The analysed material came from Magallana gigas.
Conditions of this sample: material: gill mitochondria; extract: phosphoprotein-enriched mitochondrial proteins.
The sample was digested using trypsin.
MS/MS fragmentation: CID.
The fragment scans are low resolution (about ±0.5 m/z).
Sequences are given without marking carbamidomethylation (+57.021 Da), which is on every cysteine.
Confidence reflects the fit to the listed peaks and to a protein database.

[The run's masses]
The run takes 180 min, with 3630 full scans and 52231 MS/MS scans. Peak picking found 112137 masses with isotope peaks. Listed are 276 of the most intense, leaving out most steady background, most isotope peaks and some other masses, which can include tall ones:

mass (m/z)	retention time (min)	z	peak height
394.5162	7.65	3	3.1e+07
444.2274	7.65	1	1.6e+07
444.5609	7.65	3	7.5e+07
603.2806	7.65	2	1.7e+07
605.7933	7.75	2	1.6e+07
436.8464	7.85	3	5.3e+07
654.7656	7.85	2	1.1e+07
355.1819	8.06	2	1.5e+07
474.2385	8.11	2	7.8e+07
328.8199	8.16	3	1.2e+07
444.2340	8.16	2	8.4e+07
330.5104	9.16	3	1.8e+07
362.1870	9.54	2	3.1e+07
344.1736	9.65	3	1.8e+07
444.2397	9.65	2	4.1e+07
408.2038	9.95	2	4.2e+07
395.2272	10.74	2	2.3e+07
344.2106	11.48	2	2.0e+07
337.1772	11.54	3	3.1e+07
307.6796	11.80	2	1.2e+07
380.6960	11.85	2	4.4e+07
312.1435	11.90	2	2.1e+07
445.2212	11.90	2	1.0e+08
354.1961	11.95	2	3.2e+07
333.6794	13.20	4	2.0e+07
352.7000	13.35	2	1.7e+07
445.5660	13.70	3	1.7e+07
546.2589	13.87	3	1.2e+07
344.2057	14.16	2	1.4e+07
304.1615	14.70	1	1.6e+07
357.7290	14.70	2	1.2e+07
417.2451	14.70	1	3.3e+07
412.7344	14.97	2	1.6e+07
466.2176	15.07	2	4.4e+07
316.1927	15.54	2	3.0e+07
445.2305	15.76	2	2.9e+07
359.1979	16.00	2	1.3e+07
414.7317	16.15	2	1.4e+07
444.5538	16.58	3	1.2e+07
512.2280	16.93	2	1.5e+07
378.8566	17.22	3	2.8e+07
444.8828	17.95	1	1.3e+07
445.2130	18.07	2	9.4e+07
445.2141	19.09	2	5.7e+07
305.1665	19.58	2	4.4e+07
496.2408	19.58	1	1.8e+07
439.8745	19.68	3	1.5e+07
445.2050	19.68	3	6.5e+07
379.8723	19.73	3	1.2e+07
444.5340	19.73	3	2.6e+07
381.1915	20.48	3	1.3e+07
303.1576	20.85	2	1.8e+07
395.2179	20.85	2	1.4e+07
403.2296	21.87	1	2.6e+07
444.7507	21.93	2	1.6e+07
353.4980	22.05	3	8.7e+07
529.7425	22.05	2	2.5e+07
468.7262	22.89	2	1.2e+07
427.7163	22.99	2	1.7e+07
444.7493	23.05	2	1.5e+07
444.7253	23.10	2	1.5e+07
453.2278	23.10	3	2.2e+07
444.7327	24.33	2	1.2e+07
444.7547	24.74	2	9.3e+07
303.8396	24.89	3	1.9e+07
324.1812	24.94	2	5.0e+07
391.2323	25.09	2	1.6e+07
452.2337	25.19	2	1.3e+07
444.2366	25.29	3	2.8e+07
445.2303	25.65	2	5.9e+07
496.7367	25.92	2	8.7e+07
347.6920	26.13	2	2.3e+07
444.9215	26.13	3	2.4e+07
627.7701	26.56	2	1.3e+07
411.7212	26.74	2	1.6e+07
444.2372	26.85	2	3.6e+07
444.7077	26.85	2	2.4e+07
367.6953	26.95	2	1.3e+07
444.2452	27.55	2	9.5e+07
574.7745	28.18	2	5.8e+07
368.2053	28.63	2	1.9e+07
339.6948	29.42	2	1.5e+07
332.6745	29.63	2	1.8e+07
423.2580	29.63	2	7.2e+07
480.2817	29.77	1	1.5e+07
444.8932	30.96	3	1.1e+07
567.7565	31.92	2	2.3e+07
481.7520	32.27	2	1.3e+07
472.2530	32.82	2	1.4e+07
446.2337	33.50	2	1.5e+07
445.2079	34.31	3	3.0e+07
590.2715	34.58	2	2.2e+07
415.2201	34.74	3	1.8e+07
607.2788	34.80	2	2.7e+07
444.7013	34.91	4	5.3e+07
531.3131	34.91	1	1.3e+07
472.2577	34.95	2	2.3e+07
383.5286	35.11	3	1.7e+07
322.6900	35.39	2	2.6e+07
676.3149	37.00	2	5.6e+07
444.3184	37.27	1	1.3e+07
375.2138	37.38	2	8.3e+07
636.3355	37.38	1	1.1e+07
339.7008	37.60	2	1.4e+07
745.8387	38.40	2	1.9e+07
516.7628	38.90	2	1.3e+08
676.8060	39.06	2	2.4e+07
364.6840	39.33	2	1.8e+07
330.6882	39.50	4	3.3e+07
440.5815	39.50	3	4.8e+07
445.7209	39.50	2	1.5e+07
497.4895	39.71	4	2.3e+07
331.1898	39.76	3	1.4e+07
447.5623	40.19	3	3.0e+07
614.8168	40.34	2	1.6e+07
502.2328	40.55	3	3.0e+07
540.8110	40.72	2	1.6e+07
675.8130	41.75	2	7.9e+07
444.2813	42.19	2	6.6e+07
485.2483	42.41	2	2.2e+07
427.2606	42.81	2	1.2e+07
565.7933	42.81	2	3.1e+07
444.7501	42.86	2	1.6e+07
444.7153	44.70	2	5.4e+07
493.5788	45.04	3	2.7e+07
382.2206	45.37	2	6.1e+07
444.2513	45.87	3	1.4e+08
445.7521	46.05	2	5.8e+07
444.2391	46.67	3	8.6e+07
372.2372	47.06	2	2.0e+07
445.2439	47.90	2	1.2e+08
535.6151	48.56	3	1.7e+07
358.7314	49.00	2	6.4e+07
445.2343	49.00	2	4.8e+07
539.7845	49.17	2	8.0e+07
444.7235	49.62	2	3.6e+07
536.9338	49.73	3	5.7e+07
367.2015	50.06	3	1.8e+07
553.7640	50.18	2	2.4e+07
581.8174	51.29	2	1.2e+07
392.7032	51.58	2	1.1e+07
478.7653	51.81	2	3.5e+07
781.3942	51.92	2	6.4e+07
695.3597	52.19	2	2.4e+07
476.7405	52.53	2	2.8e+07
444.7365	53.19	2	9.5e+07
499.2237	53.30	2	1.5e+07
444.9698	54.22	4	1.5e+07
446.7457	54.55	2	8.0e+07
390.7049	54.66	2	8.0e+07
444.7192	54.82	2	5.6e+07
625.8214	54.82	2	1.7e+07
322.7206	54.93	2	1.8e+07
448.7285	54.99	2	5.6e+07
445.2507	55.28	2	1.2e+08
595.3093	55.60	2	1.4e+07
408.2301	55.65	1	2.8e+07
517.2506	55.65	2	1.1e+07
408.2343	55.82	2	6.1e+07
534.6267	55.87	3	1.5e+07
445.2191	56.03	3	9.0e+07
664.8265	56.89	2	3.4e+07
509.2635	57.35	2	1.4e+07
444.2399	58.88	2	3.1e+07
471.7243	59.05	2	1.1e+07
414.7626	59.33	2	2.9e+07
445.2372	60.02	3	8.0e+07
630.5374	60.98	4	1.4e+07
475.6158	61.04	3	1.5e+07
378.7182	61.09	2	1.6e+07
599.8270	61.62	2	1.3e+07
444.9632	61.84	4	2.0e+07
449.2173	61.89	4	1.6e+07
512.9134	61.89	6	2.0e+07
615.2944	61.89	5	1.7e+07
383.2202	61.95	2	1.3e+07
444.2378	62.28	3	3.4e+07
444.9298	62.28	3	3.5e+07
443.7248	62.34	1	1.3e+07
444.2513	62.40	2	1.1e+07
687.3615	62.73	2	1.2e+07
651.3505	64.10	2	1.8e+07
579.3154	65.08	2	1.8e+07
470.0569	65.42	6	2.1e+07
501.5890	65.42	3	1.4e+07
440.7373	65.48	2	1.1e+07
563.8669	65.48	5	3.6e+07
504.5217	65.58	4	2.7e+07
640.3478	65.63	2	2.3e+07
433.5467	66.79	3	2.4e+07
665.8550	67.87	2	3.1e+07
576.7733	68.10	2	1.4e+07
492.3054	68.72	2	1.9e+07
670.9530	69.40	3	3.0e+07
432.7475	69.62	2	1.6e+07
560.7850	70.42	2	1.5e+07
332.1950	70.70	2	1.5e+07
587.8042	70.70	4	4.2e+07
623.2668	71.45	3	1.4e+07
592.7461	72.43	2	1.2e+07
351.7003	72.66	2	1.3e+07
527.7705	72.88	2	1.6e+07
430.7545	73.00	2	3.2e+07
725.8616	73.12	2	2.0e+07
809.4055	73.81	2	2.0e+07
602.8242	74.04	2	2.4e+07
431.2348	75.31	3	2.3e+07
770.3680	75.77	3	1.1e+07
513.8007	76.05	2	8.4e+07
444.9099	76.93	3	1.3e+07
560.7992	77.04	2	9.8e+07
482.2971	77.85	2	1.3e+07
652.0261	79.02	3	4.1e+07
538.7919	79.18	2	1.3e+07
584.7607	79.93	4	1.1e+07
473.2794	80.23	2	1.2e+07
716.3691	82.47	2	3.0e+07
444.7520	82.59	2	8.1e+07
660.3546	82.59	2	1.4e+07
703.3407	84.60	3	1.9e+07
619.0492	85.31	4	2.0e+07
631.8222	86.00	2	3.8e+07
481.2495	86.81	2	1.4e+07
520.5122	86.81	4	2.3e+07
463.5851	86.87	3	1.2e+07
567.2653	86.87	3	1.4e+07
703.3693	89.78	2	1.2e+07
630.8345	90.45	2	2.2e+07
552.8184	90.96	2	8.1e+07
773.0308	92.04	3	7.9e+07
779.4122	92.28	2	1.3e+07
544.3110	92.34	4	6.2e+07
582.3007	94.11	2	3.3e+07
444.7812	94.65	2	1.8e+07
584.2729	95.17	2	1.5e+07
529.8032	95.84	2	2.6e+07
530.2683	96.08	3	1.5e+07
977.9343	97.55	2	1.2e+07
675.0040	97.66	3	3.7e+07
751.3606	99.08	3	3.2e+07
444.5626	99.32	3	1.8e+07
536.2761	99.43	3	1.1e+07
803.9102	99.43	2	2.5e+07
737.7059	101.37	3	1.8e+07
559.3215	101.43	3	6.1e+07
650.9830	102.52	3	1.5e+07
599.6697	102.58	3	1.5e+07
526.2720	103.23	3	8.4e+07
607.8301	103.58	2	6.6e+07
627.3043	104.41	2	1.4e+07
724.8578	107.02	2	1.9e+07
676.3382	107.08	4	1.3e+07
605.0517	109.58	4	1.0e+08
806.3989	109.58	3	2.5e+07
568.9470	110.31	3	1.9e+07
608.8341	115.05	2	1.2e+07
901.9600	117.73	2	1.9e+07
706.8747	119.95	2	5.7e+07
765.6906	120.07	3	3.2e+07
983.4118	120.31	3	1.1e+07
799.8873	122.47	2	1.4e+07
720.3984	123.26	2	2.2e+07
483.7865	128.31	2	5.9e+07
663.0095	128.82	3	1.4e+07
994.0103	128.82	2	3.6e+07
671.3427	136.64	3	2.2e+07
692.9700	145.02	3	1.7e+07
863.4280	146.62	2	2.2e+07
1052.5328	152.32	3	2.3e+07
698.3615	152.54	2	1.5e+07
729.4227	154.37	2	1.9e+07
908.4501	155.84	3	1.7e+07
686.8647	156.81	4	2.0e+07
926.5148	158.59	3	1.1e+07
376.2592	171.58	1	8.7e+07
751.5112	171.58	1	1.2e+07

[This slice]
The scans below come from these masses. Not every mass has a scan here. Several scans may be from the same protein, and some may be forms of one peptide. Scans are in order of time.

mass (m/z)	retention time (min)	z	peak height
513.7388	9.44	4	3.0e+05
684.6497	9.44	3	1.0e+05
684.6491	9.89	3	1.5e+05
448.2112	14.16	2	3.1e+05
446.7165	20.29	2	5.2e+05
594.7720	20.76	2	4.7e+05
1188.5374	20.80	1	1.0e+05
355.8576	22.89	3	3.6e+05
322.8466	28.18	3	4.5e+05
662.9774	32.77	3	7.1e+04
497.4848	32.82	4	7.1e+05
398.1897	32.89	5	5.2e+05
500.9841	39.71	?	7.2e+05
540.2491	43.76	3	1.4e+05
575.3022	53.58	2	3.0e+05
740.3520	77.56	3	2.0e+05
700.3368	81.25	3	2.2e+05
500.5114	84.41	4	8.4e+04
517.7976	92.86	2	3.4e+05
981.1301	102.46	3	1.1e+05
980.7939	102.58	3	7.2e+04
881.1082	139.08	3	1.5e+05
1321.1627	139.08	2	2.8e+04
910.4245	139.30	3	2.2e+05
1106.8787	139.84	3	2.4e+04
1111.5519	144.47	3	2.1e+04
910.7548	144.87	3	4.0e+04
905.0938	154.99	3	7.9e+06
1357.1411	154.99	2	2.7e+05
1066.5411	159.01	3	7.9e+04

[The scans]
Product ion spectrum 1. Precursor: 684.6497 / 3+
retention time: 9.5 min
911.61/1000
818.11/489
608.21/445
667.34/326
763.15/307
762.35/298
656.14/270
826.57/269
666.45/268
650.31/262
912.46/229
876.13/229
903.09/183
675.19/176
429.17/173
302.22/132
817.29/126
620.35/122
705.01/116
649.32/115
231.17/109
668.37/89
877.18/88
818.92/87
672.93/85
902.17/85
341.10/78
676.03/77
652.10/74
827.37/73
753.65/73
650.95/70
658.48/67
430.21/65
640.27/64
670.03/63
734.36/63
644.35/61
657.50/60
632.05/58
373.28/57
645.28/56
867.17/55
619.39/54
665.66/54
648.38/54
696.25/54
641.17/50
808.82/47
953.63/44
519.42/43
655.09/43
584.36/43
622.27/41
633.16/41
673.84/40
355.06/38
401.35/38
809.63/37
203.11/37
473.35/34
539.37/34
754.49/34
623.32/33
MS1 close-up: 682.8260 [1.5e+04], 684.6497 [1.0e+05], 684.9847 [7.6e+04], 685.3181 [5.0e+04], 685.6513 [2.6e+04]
Leading candidate: TEAVQN(+0.98)ENKTSDDKSQEK
Probability: 0.85
Other candidates: TEAVQNEN(+0.98)KTSDDKSQEK - 0.05
The doubt is over which residue is modified.
Source protein: Uncharacterized protein (CGI_10018996, K1RWS4, Magallana gigas)
Fragment ions (top candidate):
  231.17 b2
  302.22 b3
  401.35 b4
  519.42 y9^2
  608.21 y16^3
  619.39 y5
  640.27 y11^2
  644.35 b6
  705.01 y12^2
  734.36 y6
  762.35 y13^2
  826.57 y14^2
  876.13 y15^2
  911.61 y16^2
  953.63 b17^2

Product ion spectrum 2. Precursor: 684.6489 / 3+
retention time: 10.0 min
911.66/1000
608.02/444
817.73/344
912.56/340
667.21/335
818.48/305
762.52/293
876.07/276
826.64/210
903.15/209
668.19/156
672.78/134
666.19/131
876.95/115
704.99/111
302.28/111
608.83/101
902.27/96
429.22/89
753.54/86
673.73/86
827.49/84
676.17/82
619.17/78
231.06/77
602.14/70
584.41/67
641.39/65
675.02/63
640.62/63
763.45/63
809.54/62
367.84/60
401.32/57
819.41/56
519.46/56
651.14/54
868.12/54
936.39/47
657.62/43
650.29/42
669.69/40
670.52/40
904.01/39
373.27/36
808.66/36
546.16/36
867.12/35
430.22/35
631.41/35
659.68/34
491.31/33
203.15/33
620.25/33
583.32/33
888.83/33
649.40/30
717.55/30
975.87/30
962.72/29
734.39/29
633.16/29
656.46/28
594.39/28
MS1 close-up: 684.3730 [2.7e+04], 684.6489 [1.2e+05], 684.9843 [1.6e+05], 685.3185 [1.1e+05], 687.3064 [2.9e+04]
Same precursor as scan 1. The peaks in common include that scan's y6, y9^2, y12^2, y13^2, y14^2, y15^2, y16^2 and y16^3.
Leading candidate: TEAVQN(+0.98)ENKTSDDKSQEK
Probability: 0.55
Other candidates: TEAVQNEN(+0.98)KTSDDKSQEK - 0.40
The doubt is over which residue is modified.
Source protein: Uncharacterized protein (CGI_10018996, K1RWS4, Magallana gigas)
Fragment ions (top candidate):
  231.06 b2
  302.28 b3
  401.32 b4
  491.31 y4
  519.46 y9^2
  583.32 y10^2
  608.02 y16^3
  619.17 y5
  620.25 y5 13C
  704.99 y12^2
  734.39 y6
  753.54 y13-H2O^2
  762.52 y13^2
  826.64 y14^2
  876.07 y15^2
  888.83 b16^2
  911.66 y16^2
  936.39 y8
  975.87 y17^2

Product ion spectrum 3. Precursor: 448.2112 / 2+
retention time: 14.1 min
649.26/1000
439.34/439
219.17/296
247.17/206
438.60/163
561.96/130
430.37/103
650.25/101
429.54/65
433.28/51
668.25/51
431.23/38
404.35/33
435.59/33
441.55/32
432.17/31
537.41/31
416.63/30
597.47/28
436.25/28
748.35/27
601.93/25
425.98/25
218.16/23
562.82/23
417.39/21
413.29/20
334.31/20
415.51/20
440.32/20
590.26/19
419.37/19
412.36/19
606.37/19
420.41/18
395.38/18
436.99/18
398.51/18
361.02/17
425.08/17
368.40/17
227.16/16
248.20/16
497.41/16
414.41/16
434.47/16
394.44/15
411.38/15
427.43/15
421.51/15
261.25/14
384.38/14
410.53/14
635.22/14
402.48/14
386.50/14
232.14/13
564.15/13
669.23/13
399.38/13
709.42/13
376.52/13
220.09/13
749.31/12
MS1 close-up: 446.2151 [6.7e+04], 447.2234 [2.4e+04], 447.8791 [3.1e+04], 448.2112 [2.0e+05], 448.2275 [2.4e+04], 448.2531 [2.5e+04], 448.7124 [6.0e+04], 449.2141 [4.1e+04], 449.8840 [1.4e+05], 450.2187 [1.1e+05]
Leading candidate: FVSEGDGGK
Probability: 0.99
Source protein: Programmed cell death protein 4 (PDCD4, A0A893CGW6, Magallana gigas)
Fragment ions:
  219.17 a2
  247.17 b2
  334.31 b3
  433.28 y5
  434.47 y5 13C
  439.34 p-H2O^2
  649.26 y7
  650.25 y7 13C
  748.35 y8

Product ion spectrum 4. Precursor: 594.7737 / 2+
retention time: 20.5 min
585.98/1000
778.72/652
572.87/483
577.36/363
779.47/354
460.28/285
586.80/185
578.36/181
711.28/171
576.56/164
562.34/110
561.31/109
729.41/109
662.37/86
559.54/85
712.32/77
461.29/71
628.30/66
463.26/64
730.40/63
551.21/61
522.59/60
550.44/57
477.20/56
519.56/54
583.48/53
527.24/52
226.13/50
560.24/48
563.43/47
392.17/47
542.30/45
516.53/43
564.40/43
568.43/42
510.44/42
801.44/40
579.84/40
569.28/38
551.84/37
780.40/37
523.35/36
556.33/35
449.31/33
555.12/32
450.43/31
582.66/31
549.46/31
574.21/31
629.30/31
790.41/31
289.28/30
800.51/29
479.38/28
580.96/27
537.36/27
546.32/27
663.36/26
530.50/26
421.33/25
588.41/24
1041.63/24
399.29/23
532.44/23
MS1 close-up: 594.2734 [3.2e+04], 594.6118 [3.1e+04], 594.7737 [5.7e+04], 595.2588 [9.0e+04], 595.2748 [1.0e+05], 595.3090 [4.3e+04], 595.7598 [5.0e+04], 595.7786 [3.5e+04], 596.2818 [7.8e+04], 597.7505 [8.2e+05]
Leading candidate: (-17.03)-QSAEQTTPESK
Probability: 0.90
Source protein: Uncharacterized protein (CGI_10018996, K1RWS4, Magallana gigas)
Fragment ions:
  399.29 b4
  460.28 y4
  461.29 y4 13C
  527.24 b5
  561.31 y5
  585.98 p-H2O^2
  628.30 b6
  629.30 b6 13C
  662.37 y6
  663.36 y6 13C
  711.28 b7-H2O
  729.41 b7
  730.40 b7 13C
  790.41 y7

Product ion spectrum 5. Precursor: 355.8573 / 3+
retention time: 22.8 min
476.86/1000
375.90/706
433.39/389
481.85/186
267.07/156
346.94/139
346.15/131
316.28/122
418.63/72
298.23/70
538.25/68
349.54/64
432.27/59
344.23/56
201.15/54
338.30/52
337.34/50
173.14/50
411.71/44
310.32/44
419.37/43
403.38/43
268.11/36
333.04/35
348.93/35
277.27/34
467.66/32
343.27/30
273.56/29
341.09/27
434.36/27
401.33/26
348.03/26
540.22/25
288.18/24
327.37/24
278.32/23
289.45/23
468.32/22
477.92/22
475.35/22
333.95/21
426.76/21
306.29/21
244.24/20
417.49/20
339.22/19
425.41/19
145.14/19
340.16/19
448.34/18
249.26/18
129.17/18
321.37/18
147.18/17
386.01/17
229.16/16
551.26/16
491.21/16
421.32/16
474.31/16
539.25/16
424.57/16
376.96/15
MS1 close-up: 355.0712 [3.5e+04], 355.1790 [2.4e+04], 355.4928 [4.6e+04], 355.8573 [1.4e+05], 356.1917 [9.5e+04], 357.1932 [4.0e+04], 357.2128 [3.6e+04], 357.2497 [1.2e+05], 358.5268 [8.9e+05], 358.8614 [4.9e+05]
Leading candidate: MKSSVMNLR
Probability: 0.90
Source protein: Uncharacterized protein (A0A8W8JBM2, Magallana gigas)
Fragment ions:
  267.07 y4^2 or b5^2
  288.18 y2
  346.94 b3

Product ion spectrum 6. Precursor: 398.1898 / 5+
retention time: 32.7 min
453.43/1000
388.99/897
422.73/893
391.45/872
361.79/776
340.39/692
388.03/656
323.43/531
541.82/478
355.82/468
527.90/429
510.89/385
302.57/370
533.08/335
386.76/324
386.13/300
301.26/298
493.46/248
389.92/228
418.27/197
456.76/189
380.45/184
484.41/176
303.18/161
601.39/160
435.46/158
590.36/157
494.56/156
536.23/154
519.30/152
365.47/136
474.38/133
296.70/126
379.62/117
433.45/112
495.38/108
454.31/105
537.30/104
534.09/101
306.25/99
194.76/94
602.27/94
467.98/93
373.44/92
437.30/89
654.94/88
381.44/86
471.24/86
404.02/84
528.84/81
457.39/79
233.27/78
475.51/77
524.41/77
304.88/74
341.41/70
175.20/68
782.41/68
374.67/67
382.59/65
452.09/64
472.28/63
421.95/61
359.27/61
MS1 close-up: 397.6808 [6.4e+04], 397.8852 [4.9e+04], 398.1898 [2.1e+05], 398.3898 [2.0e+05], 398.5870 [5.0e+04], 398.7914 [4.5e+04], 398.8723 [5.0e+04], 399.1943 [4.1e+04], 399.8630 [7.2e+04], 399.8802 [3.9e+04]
Leading candidate: YHPDKNPDDPEAADKFK
Probability: 0.99
Source protein: J domain-containing protein (A0A8W8NBQ2, Magallana gigas)
Fragment ions:
  301.26 b2
  302.57 y8^3
  304.88 y5^2
  323.43 b8^3
  340.39 y6^2
  361.79 b9^3
  453.43 y8^2
  484.41 b8^2 or b13^3
  510.89 y9^2
  519.30 y4-H2O
  541.82 b9^2
  590.36 b10^2 or y5-H2O
  654.94 b11^2

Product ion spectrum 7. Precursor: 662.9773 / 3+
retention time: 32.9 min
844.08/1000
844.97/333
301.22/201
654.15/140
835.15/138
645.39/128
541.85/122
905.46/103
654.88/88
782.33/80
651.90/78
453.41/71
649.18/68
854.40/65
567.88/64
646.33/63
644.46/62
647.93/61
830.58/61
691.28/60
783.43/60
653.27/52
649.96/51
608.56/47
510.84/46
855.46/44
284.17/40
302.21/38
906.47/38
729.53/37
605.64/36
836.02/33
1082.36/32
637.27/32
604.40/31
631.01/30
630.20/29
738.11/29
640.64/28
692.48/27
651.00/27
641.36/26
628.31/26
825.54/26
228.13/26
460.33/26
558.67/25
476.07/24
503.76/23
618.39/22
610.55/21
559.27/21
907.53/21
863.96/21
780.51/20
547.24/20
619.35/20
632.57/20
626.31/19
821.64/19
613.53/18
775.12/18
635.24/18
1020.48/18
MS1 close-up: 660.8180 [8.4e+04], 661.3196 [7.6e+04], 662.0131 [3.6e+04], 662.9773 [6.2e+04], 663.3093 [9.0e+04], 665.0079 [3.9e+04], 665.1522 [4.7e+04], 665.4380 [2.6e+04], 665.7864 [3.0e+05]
Same neutral mass as scan 6, at another charge and at about the same time. The peaks in common include that scan's b2, b9^2, b11^2, y8^2 and y9^2.
Leading candidate: YHPDKNPDDPEAADKFK
Probability: 0.99
Source protein: J domain-containing protein (A0A8W8NBQ2, Magallana gigas)
Fragment ions:
  301.22 b2
  453.41 y8^2
  510.84 y9^2
  541.85 b9^2
  641.36 b5
  654.88 b11^2
  738.11 y13^2
  835.15 y15-H2O^2
  844.08 y15^2
  905.46 y8
  906.47 y8 13C
  1020.48 y9

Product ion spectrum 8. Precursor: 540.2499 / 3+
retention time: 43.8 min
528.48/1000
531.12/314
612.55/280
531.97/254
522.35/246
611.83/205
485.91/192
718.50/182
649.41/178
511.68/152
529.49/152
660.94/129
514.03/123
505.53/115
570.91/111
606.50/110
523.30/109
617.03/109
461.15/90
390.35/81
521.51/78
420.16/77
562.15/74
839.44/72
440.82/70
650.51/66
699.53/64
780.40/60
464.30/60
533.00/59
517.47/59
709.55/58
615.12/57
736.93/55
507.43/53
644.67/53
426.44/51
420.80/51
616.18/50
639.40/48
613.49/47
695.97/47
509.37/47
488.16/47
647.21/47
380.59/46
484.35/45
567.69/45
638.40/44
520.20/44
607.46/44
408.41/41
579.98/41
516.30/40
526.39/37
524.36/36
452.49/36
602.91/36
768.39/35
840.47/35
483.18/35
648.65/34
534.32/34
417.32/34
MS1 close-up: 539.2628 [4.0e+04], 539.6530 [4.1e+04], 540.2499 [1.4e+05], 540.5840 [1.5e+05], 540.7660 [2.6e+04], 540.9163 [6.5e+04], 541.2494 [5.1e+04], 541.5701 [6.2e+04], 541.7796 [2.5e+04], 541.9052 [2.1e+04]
Leading candidate: THSEALEAMSTADQK
Probability: 0.99
Source protein: RRM domain-containing protein (A0A8W8HLP8, Magallana gigas)
Fragment ions:
  390.35 y3
  461.15 y4
  485.91 b9^2
  526.39 b5
  570.91 b11-H2O^2
  606.50 b12-H2O^2
  639.40 b6
  649.41 y6
  650.51 y6 13C
  768.39 b7
  780.40 y7
  839.44 b8
  840.47 b8 13C

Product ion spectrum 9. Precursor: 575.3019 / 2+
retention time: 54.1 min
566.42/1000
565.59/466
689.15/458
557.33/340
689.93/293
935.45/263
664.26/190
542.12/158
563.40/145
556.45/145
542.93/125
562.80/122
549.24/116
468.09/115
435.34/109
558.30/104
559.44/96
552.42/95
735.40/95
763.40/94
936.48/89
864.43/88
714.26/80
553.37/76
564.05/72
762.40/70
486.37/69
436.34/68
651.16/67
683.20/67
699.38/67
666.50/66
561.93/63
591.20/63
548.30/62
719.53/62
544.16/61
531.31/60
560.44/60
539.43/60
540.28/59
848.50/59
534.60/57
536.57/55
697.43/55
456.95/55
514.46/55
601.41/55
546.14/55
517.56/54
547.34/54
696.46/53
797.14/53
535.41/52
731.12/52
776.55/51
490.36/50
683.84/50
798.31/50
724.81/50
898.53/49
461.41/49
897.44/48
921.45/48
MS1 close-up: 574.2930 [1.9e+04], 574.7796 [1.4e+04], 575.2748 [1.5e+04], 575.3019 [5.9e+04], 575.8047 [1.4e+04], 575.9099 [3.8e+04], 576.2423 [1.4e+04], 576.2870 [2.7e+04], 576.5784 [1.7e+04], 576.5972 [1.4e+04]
Leading candidate: LTATVEVSDSK
Probability: 0.99
Source protein: Uncharacterized protein (CGI_10018996, K1RWS4, Magallana gigas)
Fragment ions:
  486.37 b5
  566.42 p-H2O^2
  664.26 y6
  696.46 b7-H2O
  714.26 b7
  763.40 y7
  864.43 y8
  898.53 b9-H2O
  935.45 y9
  936.48 y9 13C

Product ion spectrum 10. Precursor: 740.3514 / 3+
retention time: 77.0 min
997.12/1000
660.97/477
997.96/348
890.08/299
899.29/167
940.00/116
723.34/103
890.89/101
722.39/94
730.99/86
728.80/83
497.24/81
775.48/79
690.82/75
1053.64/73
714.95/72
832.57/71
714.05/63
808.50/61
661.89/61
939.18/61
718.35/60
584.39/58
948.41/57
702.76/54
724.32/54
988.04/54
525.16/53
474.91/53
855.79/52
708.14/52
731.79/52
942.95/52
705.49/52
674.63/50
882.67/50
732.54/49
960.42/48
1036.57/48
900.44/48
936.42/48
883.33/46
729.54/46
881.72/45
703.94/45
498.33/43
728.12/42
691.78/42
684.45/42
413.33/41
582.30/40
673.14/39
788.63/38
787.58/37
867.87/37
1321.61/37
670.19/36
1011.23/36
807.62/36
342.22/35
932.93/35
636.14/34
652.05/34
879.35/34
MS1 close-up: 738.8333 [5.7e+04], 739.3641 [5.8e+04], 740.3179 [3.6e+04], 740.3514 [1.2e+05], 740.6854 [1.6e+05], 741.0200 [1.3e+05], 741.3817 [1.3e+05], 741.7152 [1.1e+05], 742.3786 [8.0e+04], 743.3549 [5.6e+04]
Leading candidate: ILDVNDNDPKFPTNSN(+0.98)GETK
Probability: 0.80
Other candidates: ILDVNDNDPKFPTN(+0.98)SNGETK - 0.10
The doubt is over which residue is modified.
Source protein: Cadherin domain-containing protein (A0A8W8LX26, Magallana gigas)
Fragment ions (top candidate):
  342.22 b3
  660.97 y12^2
  718.35 y13^2
  775.48 y14^2
  890.08 y16^2
  899.29 b8
  900.44 b8 13C
  948.41 y9
  997.12 y18^2
  1053.64 y19^2

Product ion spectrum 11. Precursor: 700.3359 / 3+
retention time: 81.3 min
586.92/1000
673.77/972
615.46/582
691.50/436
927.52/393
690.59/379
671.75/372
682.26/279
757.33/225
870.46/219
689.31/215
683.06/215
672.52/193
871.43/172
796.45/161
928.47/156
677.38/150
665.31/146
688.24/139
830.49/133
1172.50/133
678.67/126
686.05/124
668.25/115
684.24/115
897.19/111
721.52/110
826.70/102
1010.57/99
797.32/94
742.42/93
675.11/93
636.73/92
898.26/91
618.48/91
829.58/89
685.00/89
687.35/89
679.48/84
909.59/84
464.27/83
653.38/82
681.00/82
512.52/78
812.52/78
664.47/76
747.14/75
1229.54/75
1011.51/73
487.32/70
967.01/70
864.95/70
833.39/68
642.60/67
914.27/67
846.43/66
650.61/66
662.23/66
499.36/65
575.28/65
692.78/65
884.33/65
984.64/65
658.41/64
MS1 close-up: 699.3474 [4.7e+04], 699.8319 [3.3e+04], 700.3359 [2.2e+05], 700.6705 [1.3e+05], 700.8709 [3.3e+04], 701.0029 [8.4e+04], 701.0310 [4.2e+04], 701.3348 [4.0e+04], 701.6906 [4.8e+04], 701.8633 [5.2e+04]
Leading candidate: MGGDSPIVLGPPPESSNESTK
Probability: 0.90
Source protein: J domain-containing protein (A0A8W8NBQ2, Magallana gigas)
Fragment ions:
  464.27 y4
  586.92 y11^2
  615.46 y12^2
  658.41 b7
  665.31 y6
  671.75 y13^2
  721.52 y14^2
  757.33 b8
  826.70 y16^2
  870.46 b9
  927.52 y18^2 or b10
  984.64 y20^2
  1172.50 y11
  1229.54 y12

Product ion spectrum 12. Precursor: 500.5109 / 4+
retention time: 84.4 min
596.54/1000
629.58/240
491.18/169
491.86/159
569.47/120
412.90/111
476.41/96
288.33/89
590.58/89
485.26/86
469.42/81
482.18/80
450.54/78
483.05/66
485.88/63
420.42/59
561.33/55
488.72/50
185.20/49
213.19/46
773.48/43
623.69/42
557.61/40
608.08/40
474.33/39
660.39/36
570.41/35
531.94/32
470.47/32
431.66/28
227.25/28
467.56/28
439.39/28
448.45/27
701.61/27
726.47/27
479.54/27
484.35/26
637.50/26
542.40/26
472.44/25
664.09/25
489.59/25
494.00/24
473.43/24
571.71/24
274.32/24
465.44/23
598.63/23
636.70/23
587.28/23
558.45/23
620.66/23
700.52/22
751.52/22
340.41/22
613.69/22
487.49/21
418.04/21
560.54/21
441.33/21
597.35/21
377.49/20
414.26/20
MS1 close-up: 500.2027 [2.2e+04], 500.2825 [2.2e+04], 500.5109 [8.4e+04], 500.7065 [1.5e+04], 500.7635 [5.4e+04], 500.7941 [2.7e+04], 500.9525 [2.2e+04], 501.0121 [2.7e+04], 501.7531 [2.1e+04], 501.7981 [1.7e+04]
Leading candidate: IVDKNYEEAIAALQHER
Probability: 0.99
Source protein: Bicaudal D-like protein 2 (CGI_10026552, K1QW70, Magallana gigas)
Fragment ions:
  185.20 a2
  213.19 b2
  412.90 y7^2
  441.33 y3
  469.42 y8^2
  569.47 y10^2 or y4
  596.54 y15^3
  629.58 y16^3

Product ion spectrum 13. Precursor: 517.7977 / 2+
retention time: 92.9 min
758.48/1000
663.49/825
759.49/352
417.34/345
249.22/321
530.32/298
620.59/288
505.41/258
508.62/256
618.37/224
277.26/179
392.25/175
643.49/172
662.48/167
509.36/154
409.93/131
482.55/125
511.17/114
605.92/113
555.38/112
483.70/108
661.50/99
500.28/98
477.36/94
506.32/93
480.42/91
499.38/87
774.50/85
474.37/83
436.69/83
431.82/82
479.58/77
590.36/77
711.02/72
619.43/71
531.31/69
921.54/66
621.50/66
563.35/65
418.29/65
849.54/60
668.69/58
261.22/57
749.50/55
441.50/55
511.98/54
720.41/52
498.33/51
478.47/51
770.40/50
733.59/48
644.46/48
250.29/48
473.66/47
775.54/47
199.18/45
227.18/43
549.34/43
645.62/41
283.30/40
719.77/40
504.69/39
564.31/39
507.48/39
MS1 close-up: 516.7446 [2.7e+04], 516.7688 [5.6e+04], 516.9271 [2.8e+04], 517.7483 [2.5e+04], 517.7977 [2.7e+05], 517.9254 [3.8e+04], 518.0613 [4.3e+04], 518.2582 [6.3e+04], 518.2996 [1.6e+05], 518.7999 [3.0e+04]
Leading candidate: LYDILGVNK
Probability: 0.99
Source protein: DnaJ-like protein subfamily A member 2 (A0A8W8KJ98, Magallana gigas)
Fragment ions:
  249.22 a2
  261.22 y2
  277.26 b2
  392.25 b3
  417.34 y4
  418.29 y4 13C
  477.36 a4
  505.41 b4
  506.32 b4 13C
  530.32 y5
  531.31 y5 13C
  618.37 b5
  619.43 b5 13C
  643.49 y6
  644.46 y6 13C
  758.48 y7
  759.49 y7 13C
  774.50 b7
  775.54 b7 13C
  921.54 y8

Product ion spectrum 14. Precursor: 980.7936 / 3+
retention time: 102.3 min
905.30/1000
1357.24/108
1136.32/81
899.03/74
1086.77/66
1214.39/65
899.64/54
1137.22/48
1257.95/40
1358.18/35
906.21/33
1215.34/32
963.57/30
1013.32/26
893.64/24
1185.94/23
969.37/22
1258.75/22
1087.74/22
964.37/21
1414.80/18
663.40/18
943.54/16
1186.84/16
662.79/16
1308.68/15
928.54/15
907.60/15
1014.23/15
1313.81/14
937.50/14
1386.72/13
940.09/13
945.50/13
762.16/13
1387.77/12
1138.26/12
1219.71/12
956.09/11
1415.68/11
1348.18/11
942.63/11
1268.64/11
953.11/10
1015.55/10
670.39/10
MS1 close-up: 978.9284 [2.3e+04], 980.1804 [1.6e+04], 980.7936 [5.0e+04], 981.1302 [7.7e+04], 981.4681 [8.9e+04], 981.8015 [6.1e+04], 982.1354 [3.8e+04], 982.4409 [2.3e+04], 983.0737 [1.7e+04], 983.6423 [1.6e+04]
Leading candidate: IDPTSGVVFVENCPTPGAGSCIDYEKK
Probability: 0.90
Source protein: Cadherin domain-containing protein (A0A8W8LX26, Magallana gigas)
Fragment ions:
  963.57 y17^2
  1013.32 y18^2
  1086.77 y19^2
  1136.32 y20^2
  1185.94 y21^2
  1214.39 y22^2
  1257.95 y23^2

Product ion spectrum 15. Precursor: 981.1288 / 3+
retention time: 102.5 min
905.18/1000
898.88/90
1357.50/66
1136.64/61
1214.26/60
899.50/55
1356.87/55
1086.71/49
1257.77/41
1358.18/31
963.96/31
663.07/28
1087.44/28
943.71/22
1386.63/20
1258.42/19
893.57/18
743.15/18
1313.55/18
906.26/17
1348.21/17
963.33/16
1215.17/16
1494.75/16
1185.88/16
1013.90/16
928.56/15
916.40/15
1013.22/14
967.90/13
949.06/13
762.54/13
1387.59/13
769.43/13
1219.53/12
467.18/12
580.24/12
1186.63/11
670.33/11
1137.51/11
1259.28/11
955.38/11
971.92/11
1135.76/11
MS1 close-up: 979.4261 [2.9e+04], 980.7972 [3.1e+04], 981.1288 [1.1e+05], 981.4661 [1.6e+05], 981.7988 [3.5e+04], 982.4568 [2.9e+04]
Leading candidate: IDPTSGVVFVENCPTPGAGSCIDYEKK with an M+1 precursor
Probability: 0.85
Other candidates: anything else - 0.15
Source protein: Cadherin domain-containing protein (A0A8W8LX26, Magallana gigas)
Fragment ions:
  663.07 y12^2
  898.88 y16^2
  905.18 y25^3
  1086.71 y19^2
  1214.26 y22^2
  1257.77 y23^2
  1356.87 y25^2

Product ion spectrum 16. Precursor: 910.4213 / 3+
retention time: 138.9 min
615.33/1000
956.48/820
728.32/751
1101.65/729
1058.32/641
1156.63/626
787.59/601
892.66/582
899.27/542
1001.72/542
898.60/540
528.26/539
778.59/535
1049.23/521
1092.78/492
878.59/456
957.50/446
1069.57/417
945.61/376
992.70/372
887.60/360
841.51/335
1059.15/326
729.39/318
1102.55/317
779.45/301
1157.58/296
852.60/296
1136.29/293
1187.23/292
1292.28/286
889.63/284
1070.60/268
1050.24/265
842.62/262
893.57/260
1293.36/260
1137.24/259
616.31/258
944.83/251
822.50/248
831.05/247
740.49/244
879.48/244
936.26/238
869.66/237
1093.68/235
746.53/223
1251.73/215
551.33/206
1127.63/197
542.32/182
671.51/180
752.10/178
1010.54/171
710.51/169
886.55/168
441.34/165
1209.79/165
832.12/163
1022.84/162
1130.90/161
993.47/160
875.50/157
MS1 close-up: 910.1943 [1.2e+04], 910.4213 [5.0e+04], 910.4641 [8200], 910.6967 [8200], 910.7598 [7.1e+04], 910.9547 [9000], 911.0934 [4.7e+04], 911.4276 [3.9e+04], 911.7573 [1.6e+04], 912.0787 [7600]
Leading candidate: EVGAGEKPENDDFNASLDILSSFM(+15.99)K
Probability: 0.99
Source protein: Uncharacterized protein (CGI_10018996, K1RWS4, Magallana gigas)
Fragment ions:
  441.34 y3
  528.26 y4
  615.33 y5
  616.31 y5 13C
  671.51 y12^2
  728.32 y6
  729.39 y6 13C
  752.10 b14^2
  787.59 b15^2
  831.05 b16^2
  841.51 y7
  878.59 b17-H2O^2
  887.60 b17^2
  944.83 b18^2
  956.48 y8
  957.50 y8 13C
  1001.72 b19^2
  1058.32 b20^2
  1069.57 y9
  1070.60 y9 13C
  1101.65 b21^2
  1156.63 y10
  1157.58 y10 13C
  1187.23 y21^2
  1292.28 b24^2

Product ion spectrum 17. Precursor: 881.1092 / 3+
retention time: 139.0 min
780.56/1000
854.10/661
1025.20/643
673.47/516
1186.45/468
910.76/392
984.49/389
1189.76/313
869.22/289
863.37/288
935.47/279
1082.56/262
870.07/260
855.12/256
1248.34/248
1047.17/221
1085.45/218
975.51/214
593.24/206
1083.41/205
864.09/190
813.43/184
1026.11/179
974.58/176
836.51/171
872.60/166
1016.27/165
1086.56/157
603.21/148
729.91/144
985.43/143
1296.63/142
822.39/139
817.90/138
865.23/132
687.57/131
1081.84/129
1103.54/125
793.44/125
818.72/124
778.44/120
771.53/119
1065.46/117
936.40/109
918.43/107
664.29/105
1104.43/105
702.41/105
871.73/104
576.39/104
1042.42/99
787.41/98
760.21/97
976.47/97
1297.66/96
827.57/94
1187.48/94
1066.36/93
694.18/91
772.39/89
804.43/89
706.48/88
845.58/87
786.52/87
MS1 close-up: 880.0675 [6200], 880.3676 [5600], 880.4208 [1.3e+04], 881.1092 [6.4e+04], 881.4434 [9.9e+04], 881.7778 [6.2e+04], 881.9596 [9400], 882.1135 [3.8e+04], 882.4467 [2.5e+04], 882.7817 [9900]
Leading candidate: SNYDITQLFTINQQTGDVQTNIK
Probability: 0.99
Source protein: Cadherin domain-containing protein (A0A8W8LX26, Magallana gigas)
Fragment ions:
  593.24 b5
  603.21 y5
  673.47 y12^2
  694.18 b6
  702.41 y6
  729.91 y13^2
  780.56 y14^2
  804.43 b7-H2O
  822.39 b7
  854.10 y15^2
  910.76 y16^2
  918.43 b8-NH3
  935.47 b8
  936.40 b8 13C
  974.58 y17^2
  975.51 y9
  976.47 y9 13C
  1025.20 y18^2
  1065.46 b9-NH3
  1066.36 b9-NH3 13C
  1081.84 y19^2
  1082.56 b9
  1083.41 b9 13C
  1103.54 y10
  1104.43 y10 13C
  1248.34 b22^2
  1296.63 b11
  1297.66 b11 13C

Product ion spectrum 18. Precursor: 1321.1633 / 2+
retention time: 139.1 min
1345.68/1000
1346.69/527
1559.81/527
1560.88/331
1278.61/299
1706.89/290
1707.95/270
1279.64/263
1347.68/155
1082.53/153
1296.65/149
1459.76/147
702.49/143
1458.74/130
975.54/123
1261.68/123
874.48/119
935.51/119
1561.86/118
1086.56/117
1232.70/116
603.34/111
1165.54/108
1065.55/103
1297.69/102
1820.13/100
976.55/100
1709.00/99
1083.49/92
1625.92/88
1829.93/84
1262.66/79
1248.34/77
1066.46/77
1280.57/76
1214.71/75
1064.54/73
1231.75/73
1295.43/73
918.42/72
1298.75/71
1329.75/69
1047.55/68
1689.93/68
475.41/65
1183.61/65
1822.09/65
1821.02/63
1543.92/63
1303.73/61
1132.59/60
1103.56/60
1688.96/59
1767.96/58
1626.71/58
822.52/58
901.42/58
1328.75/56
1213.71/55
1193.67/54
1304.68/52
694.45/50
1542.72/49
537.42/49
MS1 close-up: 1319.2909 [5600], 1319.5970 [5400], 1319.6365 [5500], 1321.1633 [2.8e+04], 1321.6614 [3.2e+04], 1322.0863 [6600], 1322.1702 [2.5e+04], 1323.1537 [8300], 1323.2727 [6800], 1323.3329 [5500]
The same neutral mass as scan 17, at another charge and at about the same time. Recurring here: scan 17's b7, b8, b9, b11, y5, y6, y9 and y10.
Leading candidate: SNYDITQLFTINQQTGDVQTNIK
Probability: 0.99
Source protein: Cadherin domain-containing protein (A0A8W8LX26, Magallana gigas)
Fragment ions:
  475.41 y4
  603.34 y5
  694.45 b6
  702.49 y6
  822.52 b7
  874.48 y8
  918.42 b8-NH3
  935.51 b8
  975.54 y9
  1064.54 b9-H2O
  1065.55 b9-NH3
  1066.46 b9-NH3 13C
  1082.53 b9
  1083.49 b9 13C
  1086.56 y10-NH3
  1103.56 y10
  1165.54 b10-H2O
  1183.61 b10
  1213.71 y11-H2O
  1214.71 y11-NH3
  1231.75 y11
  1278.61 b11-H2O
  1296.65 b11
  1297.69 b11 13C
  1328.75 y12-NH3
  1345.68 y12
  1346.69 y12 13C
  1458.74 y13
  1459.76 y13 13C
  1542.72 y14-NH3
  1559.81 y14
  1560.88 y14 13C
  1688.96 y15-H2O
  1689.93 y15-NH3
  1706.89 y15
  1707.95 y15 13C
  1767.96 b15
  1820.13 y16
  1821.02 y16 13C

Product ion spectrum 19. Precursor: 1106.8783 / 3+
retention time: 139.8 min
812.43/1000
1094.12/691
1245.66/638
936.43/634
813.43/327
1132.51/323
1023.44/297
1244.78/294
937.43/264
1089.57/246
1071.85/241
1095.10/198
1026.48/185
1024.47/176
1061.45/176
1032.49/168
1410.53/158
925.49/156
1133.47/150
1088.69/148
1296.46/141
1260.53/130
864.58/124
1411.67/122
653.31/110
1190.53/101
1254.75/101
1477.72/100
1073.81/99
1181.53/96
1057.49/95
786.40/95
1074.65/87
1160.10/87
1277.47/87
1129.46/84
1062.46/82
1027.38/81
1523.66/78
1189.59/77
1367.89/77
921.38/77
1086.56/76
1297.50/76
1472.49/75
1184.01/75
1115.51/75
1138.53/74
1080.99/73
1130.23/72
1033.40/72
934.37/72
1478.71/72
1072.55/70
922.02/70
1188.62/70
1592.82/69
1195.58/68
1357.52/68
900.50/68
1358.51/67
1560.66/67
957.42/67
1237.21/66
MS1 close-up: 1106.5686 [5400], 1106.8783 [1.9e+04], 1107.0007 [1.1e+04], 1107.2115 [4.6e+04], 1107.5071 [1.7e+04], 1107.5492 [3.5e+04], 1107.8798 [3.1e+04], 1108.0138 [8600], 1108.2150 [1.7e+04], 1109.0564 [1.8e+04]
Leading candidate: VNIYDVNDQAPTFNPVNYEVTIPEDIPNK
Probability: 0.90
Source protein: Cadherin domain-containing protein (A0A8W8LX26, Magallana gigas)
Fragment ions:
  812.43 y7
  813.43 y7 13C
  864.58 y15^2
  921.38 y16^2
  925.49 y8
  1026.48 y9
  1027.38 y9 13C
  1061.45 b9
  1062.46 b9 13C
  1088.69 b19-H2O^2
  1094.12 y19^2
  1115.51 b10-NH3
  1129.46 y20^2
  1132.51 b10
  1133.47 b10 13C
  1188.62 b21-H2O^2
  1477.72 b13
  1478.71 b13 13C

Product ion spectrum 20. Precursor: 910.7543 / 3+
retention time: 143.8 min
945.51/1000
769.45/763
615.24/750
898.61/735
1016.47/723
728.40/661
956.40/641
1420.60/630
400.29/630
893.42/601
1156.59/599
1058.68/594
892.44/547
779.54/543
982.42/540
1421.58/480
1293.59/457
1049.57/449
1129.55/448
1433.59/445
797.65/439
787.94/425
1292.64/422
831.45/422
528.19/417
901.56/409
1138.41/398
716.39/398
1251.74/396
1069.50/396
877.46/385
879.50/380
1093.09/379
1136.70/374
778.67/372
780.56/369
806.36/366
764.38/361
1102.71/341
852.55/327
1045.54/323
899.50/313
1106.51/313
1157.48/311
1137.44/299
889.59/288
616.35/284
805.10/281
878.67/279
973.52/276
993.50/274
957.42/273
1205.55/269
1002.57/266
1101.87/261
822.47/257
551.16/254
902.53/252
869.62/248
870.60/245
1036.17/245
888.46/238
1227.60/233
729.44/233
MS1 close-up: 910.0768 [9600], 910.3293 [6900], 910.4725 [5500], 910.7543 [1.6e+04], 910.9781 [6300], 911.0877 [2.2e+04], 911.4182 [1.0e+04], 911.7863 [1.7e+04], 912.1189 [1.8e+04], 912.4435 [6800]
Leading candidate: EVGAGEKPENDDFN(+0.98)ASLDILSSFM(+15.99)K
Probability: 0.50
Other candidates: EVGAGEKPEN(+0.98)DDFNASLDILSSFM(+15.99)K - 0.30; anything else - 0.20
The doubt is over which residue is modified.
Source protein: Uncharacterized protein (CGI_10018996, K1RWS4, Magallana gigas), if the peptide is right
Fragment ions (top candidate):
  528.19 y4
  615.24 y5
  616.35 y5 13C
  728.40 y6
  729.44 y6 13C
  787.94 b15^2
  822.47 b16-H2O^2
  831.45 b16^2
  945.51 b18^2
  956.40 y8
  957.42 y8 13C
  982.42 y17^2
  1058.68 b20^2
  1069.50 y9
  1101.87 b21^2
  1156.59 y10
  1157.48 y10 13C
  1227.60 y11
  1251.74 y23^2
  1292.64 b24^2

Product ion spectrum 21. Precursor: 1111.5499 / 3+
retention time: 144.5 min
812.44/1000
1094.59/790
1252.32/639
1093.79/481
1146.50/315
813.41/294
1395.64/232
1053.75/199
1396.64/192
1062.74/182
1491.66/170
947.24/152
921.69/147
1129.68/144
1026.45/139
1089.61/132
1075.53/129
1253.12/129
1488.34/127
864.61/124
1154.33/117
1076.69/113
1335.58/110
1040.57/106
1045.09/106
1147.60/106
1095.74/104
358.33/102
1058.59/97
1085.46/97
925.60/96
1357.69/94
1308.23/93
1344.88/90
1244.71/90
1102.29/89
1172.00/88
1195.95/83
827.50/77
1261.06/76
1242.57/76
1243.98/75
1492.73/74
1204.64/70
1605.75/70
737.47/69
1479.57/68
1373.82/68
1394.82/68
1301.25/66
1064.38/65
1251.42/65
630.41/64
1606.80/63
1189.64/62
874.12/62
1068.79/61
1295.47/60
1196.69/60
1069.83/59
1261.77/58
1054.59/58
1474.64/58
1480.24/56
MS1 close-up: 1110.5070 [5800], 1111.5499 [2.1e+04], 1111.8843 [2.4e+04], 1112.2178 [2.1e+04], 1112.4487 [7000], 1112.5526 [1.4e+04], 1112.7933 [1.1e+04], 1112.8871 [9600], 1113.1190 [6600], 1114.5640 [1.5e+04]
Leading candidate: no reliable match

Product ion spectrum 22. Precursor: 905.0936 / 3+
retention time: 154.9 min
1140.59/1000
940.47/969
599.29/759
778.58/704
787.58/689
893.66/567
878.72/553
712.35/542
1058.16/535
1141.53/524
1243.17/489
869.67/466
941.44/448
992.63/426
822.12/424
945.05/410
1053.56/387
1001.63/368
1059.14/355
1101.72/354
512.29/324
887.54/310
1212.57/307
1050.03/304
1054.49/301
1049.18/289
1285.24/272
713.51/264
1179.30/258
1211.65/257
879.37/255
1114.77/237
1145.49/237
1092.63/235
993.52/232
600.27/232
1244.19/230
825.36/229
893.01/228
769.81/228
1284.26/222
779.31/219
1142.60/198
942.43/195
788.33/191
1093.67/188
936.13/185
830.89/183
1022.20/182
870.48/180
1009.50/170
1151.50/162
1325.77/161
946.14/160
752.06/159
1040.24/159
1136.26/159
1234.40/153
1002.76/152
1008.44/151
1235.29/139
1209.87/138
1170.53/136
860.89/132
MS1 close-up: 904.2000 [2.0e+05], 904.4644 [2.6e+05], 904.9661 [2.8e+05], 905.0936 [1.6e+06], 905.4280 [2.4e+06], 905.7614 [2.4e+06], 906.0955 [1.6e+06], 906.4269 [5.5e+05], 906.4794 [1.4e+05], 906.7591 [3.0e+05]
Relative to scan 16, the neutral mass is about 15.98 Da lighter. The peaks in common include that scan's b14^2, b15^2, b16^2, b17^2, b18^2, b19^2, b20^2 and b21^2. Shifted by that mass, divided by the ion's charge: that scan's b24^2 to 1284.26, y4 to 512.29, y5 to 599.29, y6 to 712.35, y7 to 825.36.
Leading candidate: EVGAGEKPENDDFNASLDILSSFMK
Probability: 0.99
Source protein: Uncharacterized protein (CGI_10018996, K1RWS4, Magallana gigas)
Fragment ions:
  512.29 y4
  599.29 y5
  600.27 y5 13C
  712.35 y6
  713.51 y6 13C
  752.06 b14^2
  787.58 b15^2
  825.36 y7
  830.89 b16^2
  887.54 b17^2
  936.13 b18-H2O^2
  940.47 y8
  941.44 y8 13C
  945.05 b18^2
  992.63 b19-H2O^2
  1001.63 b19^2
  1022.20 y18^2
  1049.18 b20-H2O^2
  1053.56 y9
  1054.49 y9 13C
  1058.16 b20^2
  1092.63 b21-H2O^2
  1101.72 b21^2
  1136.26 b22-H2O^2
  1140.59 y10
  1141.53 y10 13C
  1145.49 b22^2
  1179.30 y21^2
  1211.65 y11
  1243.17 y23^2
  1284.26 b24^2
  1325.77 y12

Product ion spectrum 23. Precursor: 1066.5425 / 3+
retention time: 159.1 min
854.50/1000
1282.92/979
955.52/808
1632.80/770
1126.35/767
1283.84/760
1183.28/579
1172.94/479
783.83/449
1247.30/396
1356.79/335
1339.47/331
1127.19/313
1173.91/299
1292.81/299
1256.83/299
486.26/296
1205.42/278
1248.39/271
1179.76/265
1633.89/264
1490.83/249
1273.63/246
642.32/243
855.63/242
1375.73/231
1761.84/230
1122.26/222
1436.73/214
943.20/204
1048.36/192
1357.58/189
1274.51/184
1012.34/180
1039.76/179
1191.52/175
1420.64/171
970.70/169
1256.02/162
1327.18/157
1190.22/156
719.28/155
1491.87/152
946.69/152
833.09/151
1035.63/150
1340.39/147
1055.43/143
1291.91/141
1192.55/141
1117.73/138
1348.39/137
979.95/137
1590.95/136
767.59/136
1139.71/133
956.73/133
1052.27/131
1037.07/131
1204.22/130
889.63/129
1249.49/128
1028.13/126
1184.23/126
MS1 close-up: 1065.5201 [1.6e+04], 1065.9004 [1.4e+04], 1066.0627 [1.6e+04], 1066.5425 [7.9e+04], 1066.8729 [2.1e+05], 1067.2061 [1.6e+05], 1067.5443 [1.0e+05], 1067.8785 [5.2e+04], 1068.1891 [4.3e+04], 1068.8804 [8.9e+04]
Leading candidate: no reliable match

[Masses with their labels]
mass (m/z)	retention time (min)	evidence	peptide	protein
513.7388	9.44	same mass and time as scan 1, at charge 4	TEAVQN(+0.98)ENKTSDDKSQEK (site uncertain)	Uncharacterized protein (K1RWS4)
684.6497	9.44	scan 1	TEAVQN(+0.98)ENKTSDDKSQEK (site uncertain)	Uncharacterized protein (K1RWS4)
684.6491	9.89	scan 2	TEAVQN(+0.98)ENKTSDDKSQEK (site uncertain)	Uncharacterized protein (K1RWS4)
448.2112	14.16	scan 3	FVSEGDGGK	PDCD4
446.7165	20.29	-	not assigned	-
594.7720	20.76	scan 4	(-17.03)-QSAEQTTPESK	Uncharacterized protein (K1RWS4)
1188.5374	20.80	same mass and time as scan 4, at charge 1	(-17.03)-QSAEQTTPESK	Uncharacterized protein (K1RWS4)
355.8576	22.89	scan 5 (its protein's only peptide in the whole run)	MKSSVMNLR	Uncharacterized protein (A0A8W8JBM2) (rests on one peptide)
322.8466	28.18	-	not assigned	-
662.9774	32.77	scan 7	YHPDKNPDDPEAADKFK	J domain-containing protein (A0A8W8NBQ2)
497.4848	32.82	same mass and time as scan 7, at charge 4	YHPDKNPDDPEAADKFK	J domain-containing protein (A0A8W8NBQ2)
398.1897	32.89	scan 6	YHPDKNPDDPEAADKFK	J domain-containing protein (A0A8W8NBQ2)
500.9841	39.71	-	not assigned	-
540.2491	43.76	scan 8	THSEALEAMSTADQK	RRM domain-containing protein (A0A8W8HLP8)
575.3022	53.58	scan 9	LTATVEVSDSK	Uncharacterized protein (K1RWS4)
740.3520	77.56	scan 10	ILDVNDNDPKFPTNSN(+0.98)GETK (site uncertain)	Cadherin domain-containing protein (A0A8W8LX26)
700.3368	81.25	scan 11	MGGDSPIVLGPPPESSNESTK	J domain-containing protein (A0A8W8NBQ2)
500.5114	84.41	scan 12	IVDKNYEEAIAALQHER	Bicaudal D-like protein 2 (K1QW70)
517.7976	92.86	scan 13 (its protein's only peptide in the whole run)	LYDILGVNK	DnaJ-like protein subfamily A member 2 (A0A8W8KJ98) (rests on one peptide)
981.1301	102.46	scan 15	IDPTSGVVFVENCPTPGAGSCIDYEKK with an M+1 precursor	Cadherin domain-containing protein (A0A8W8LX26)
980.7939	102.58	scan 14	IDPTSGVVFVENCPTPGAGSCIDYEKK	Cadherin domain-containing protein (A0A8W8LX26)
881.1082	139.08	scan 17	SNYDITQLFTINQQTGDVQTNIK	Cadherin domain-containing protein (A0A8W8LX26)
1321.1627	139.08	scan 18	SNYDITQLFTINQQTGDVQTNIK	Cadherin domain-containing protein (A0A8W8LX26)
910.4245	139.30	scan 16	EVGAGEKPENDDFNASLDILSSFM(+15.99)K	Uncharacterized protein (K1RWS4)
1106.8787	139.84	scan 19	VNIYDVNDQAPTFNPVNYEVTIPEDIPNK	Cadherin domain-containing protein (A0A8W8LX26)
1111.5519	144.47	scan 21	not assigned	-
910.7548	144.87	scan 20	EVGAGEKPENDDFN(+0.98)ASLDILSSFM(+15.99)K (only a guess)	Uncharacterized protein (K1RWS4), if the peptide is right
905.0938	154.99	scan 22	EVGAGEKPENDDFNASLDILSSFMK	Uncharacterized protein (K1RWS4)
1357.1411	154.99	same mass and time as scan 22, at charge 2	EVGAGEKPENDDFNASLDILSSFMK	Uncharacterized protein (K1RWS4)
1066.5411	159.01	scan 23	not assigned	-

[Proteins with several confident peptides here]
- Scans 1, 2, 4, 9, 16 and 22: 4 peptides of Uncharacterized protein (CGI_10018996, K1RWS4, Magallana gigas). These scans cover residues 212-222, 242-252, 259-276 and 290-314 of its 474 residues. Scan 20 may belong here too.
- Scans 6, 7 and 11: 2 peptides of J domain-containing protein (A0A8W8NBQ2, Magallana gigas). These scans cover residues 40-56 and 170-190 of its 230 residues.
- Scans 10, 14, 15, 17, 18 and 19: 4 peptides of Cadherin domain-containing protein (A0A8W8LX26, Magallana gigas). These scans cover residues 363-391, 542-568, 870-892 and 1353-1372 of its 1865 residues.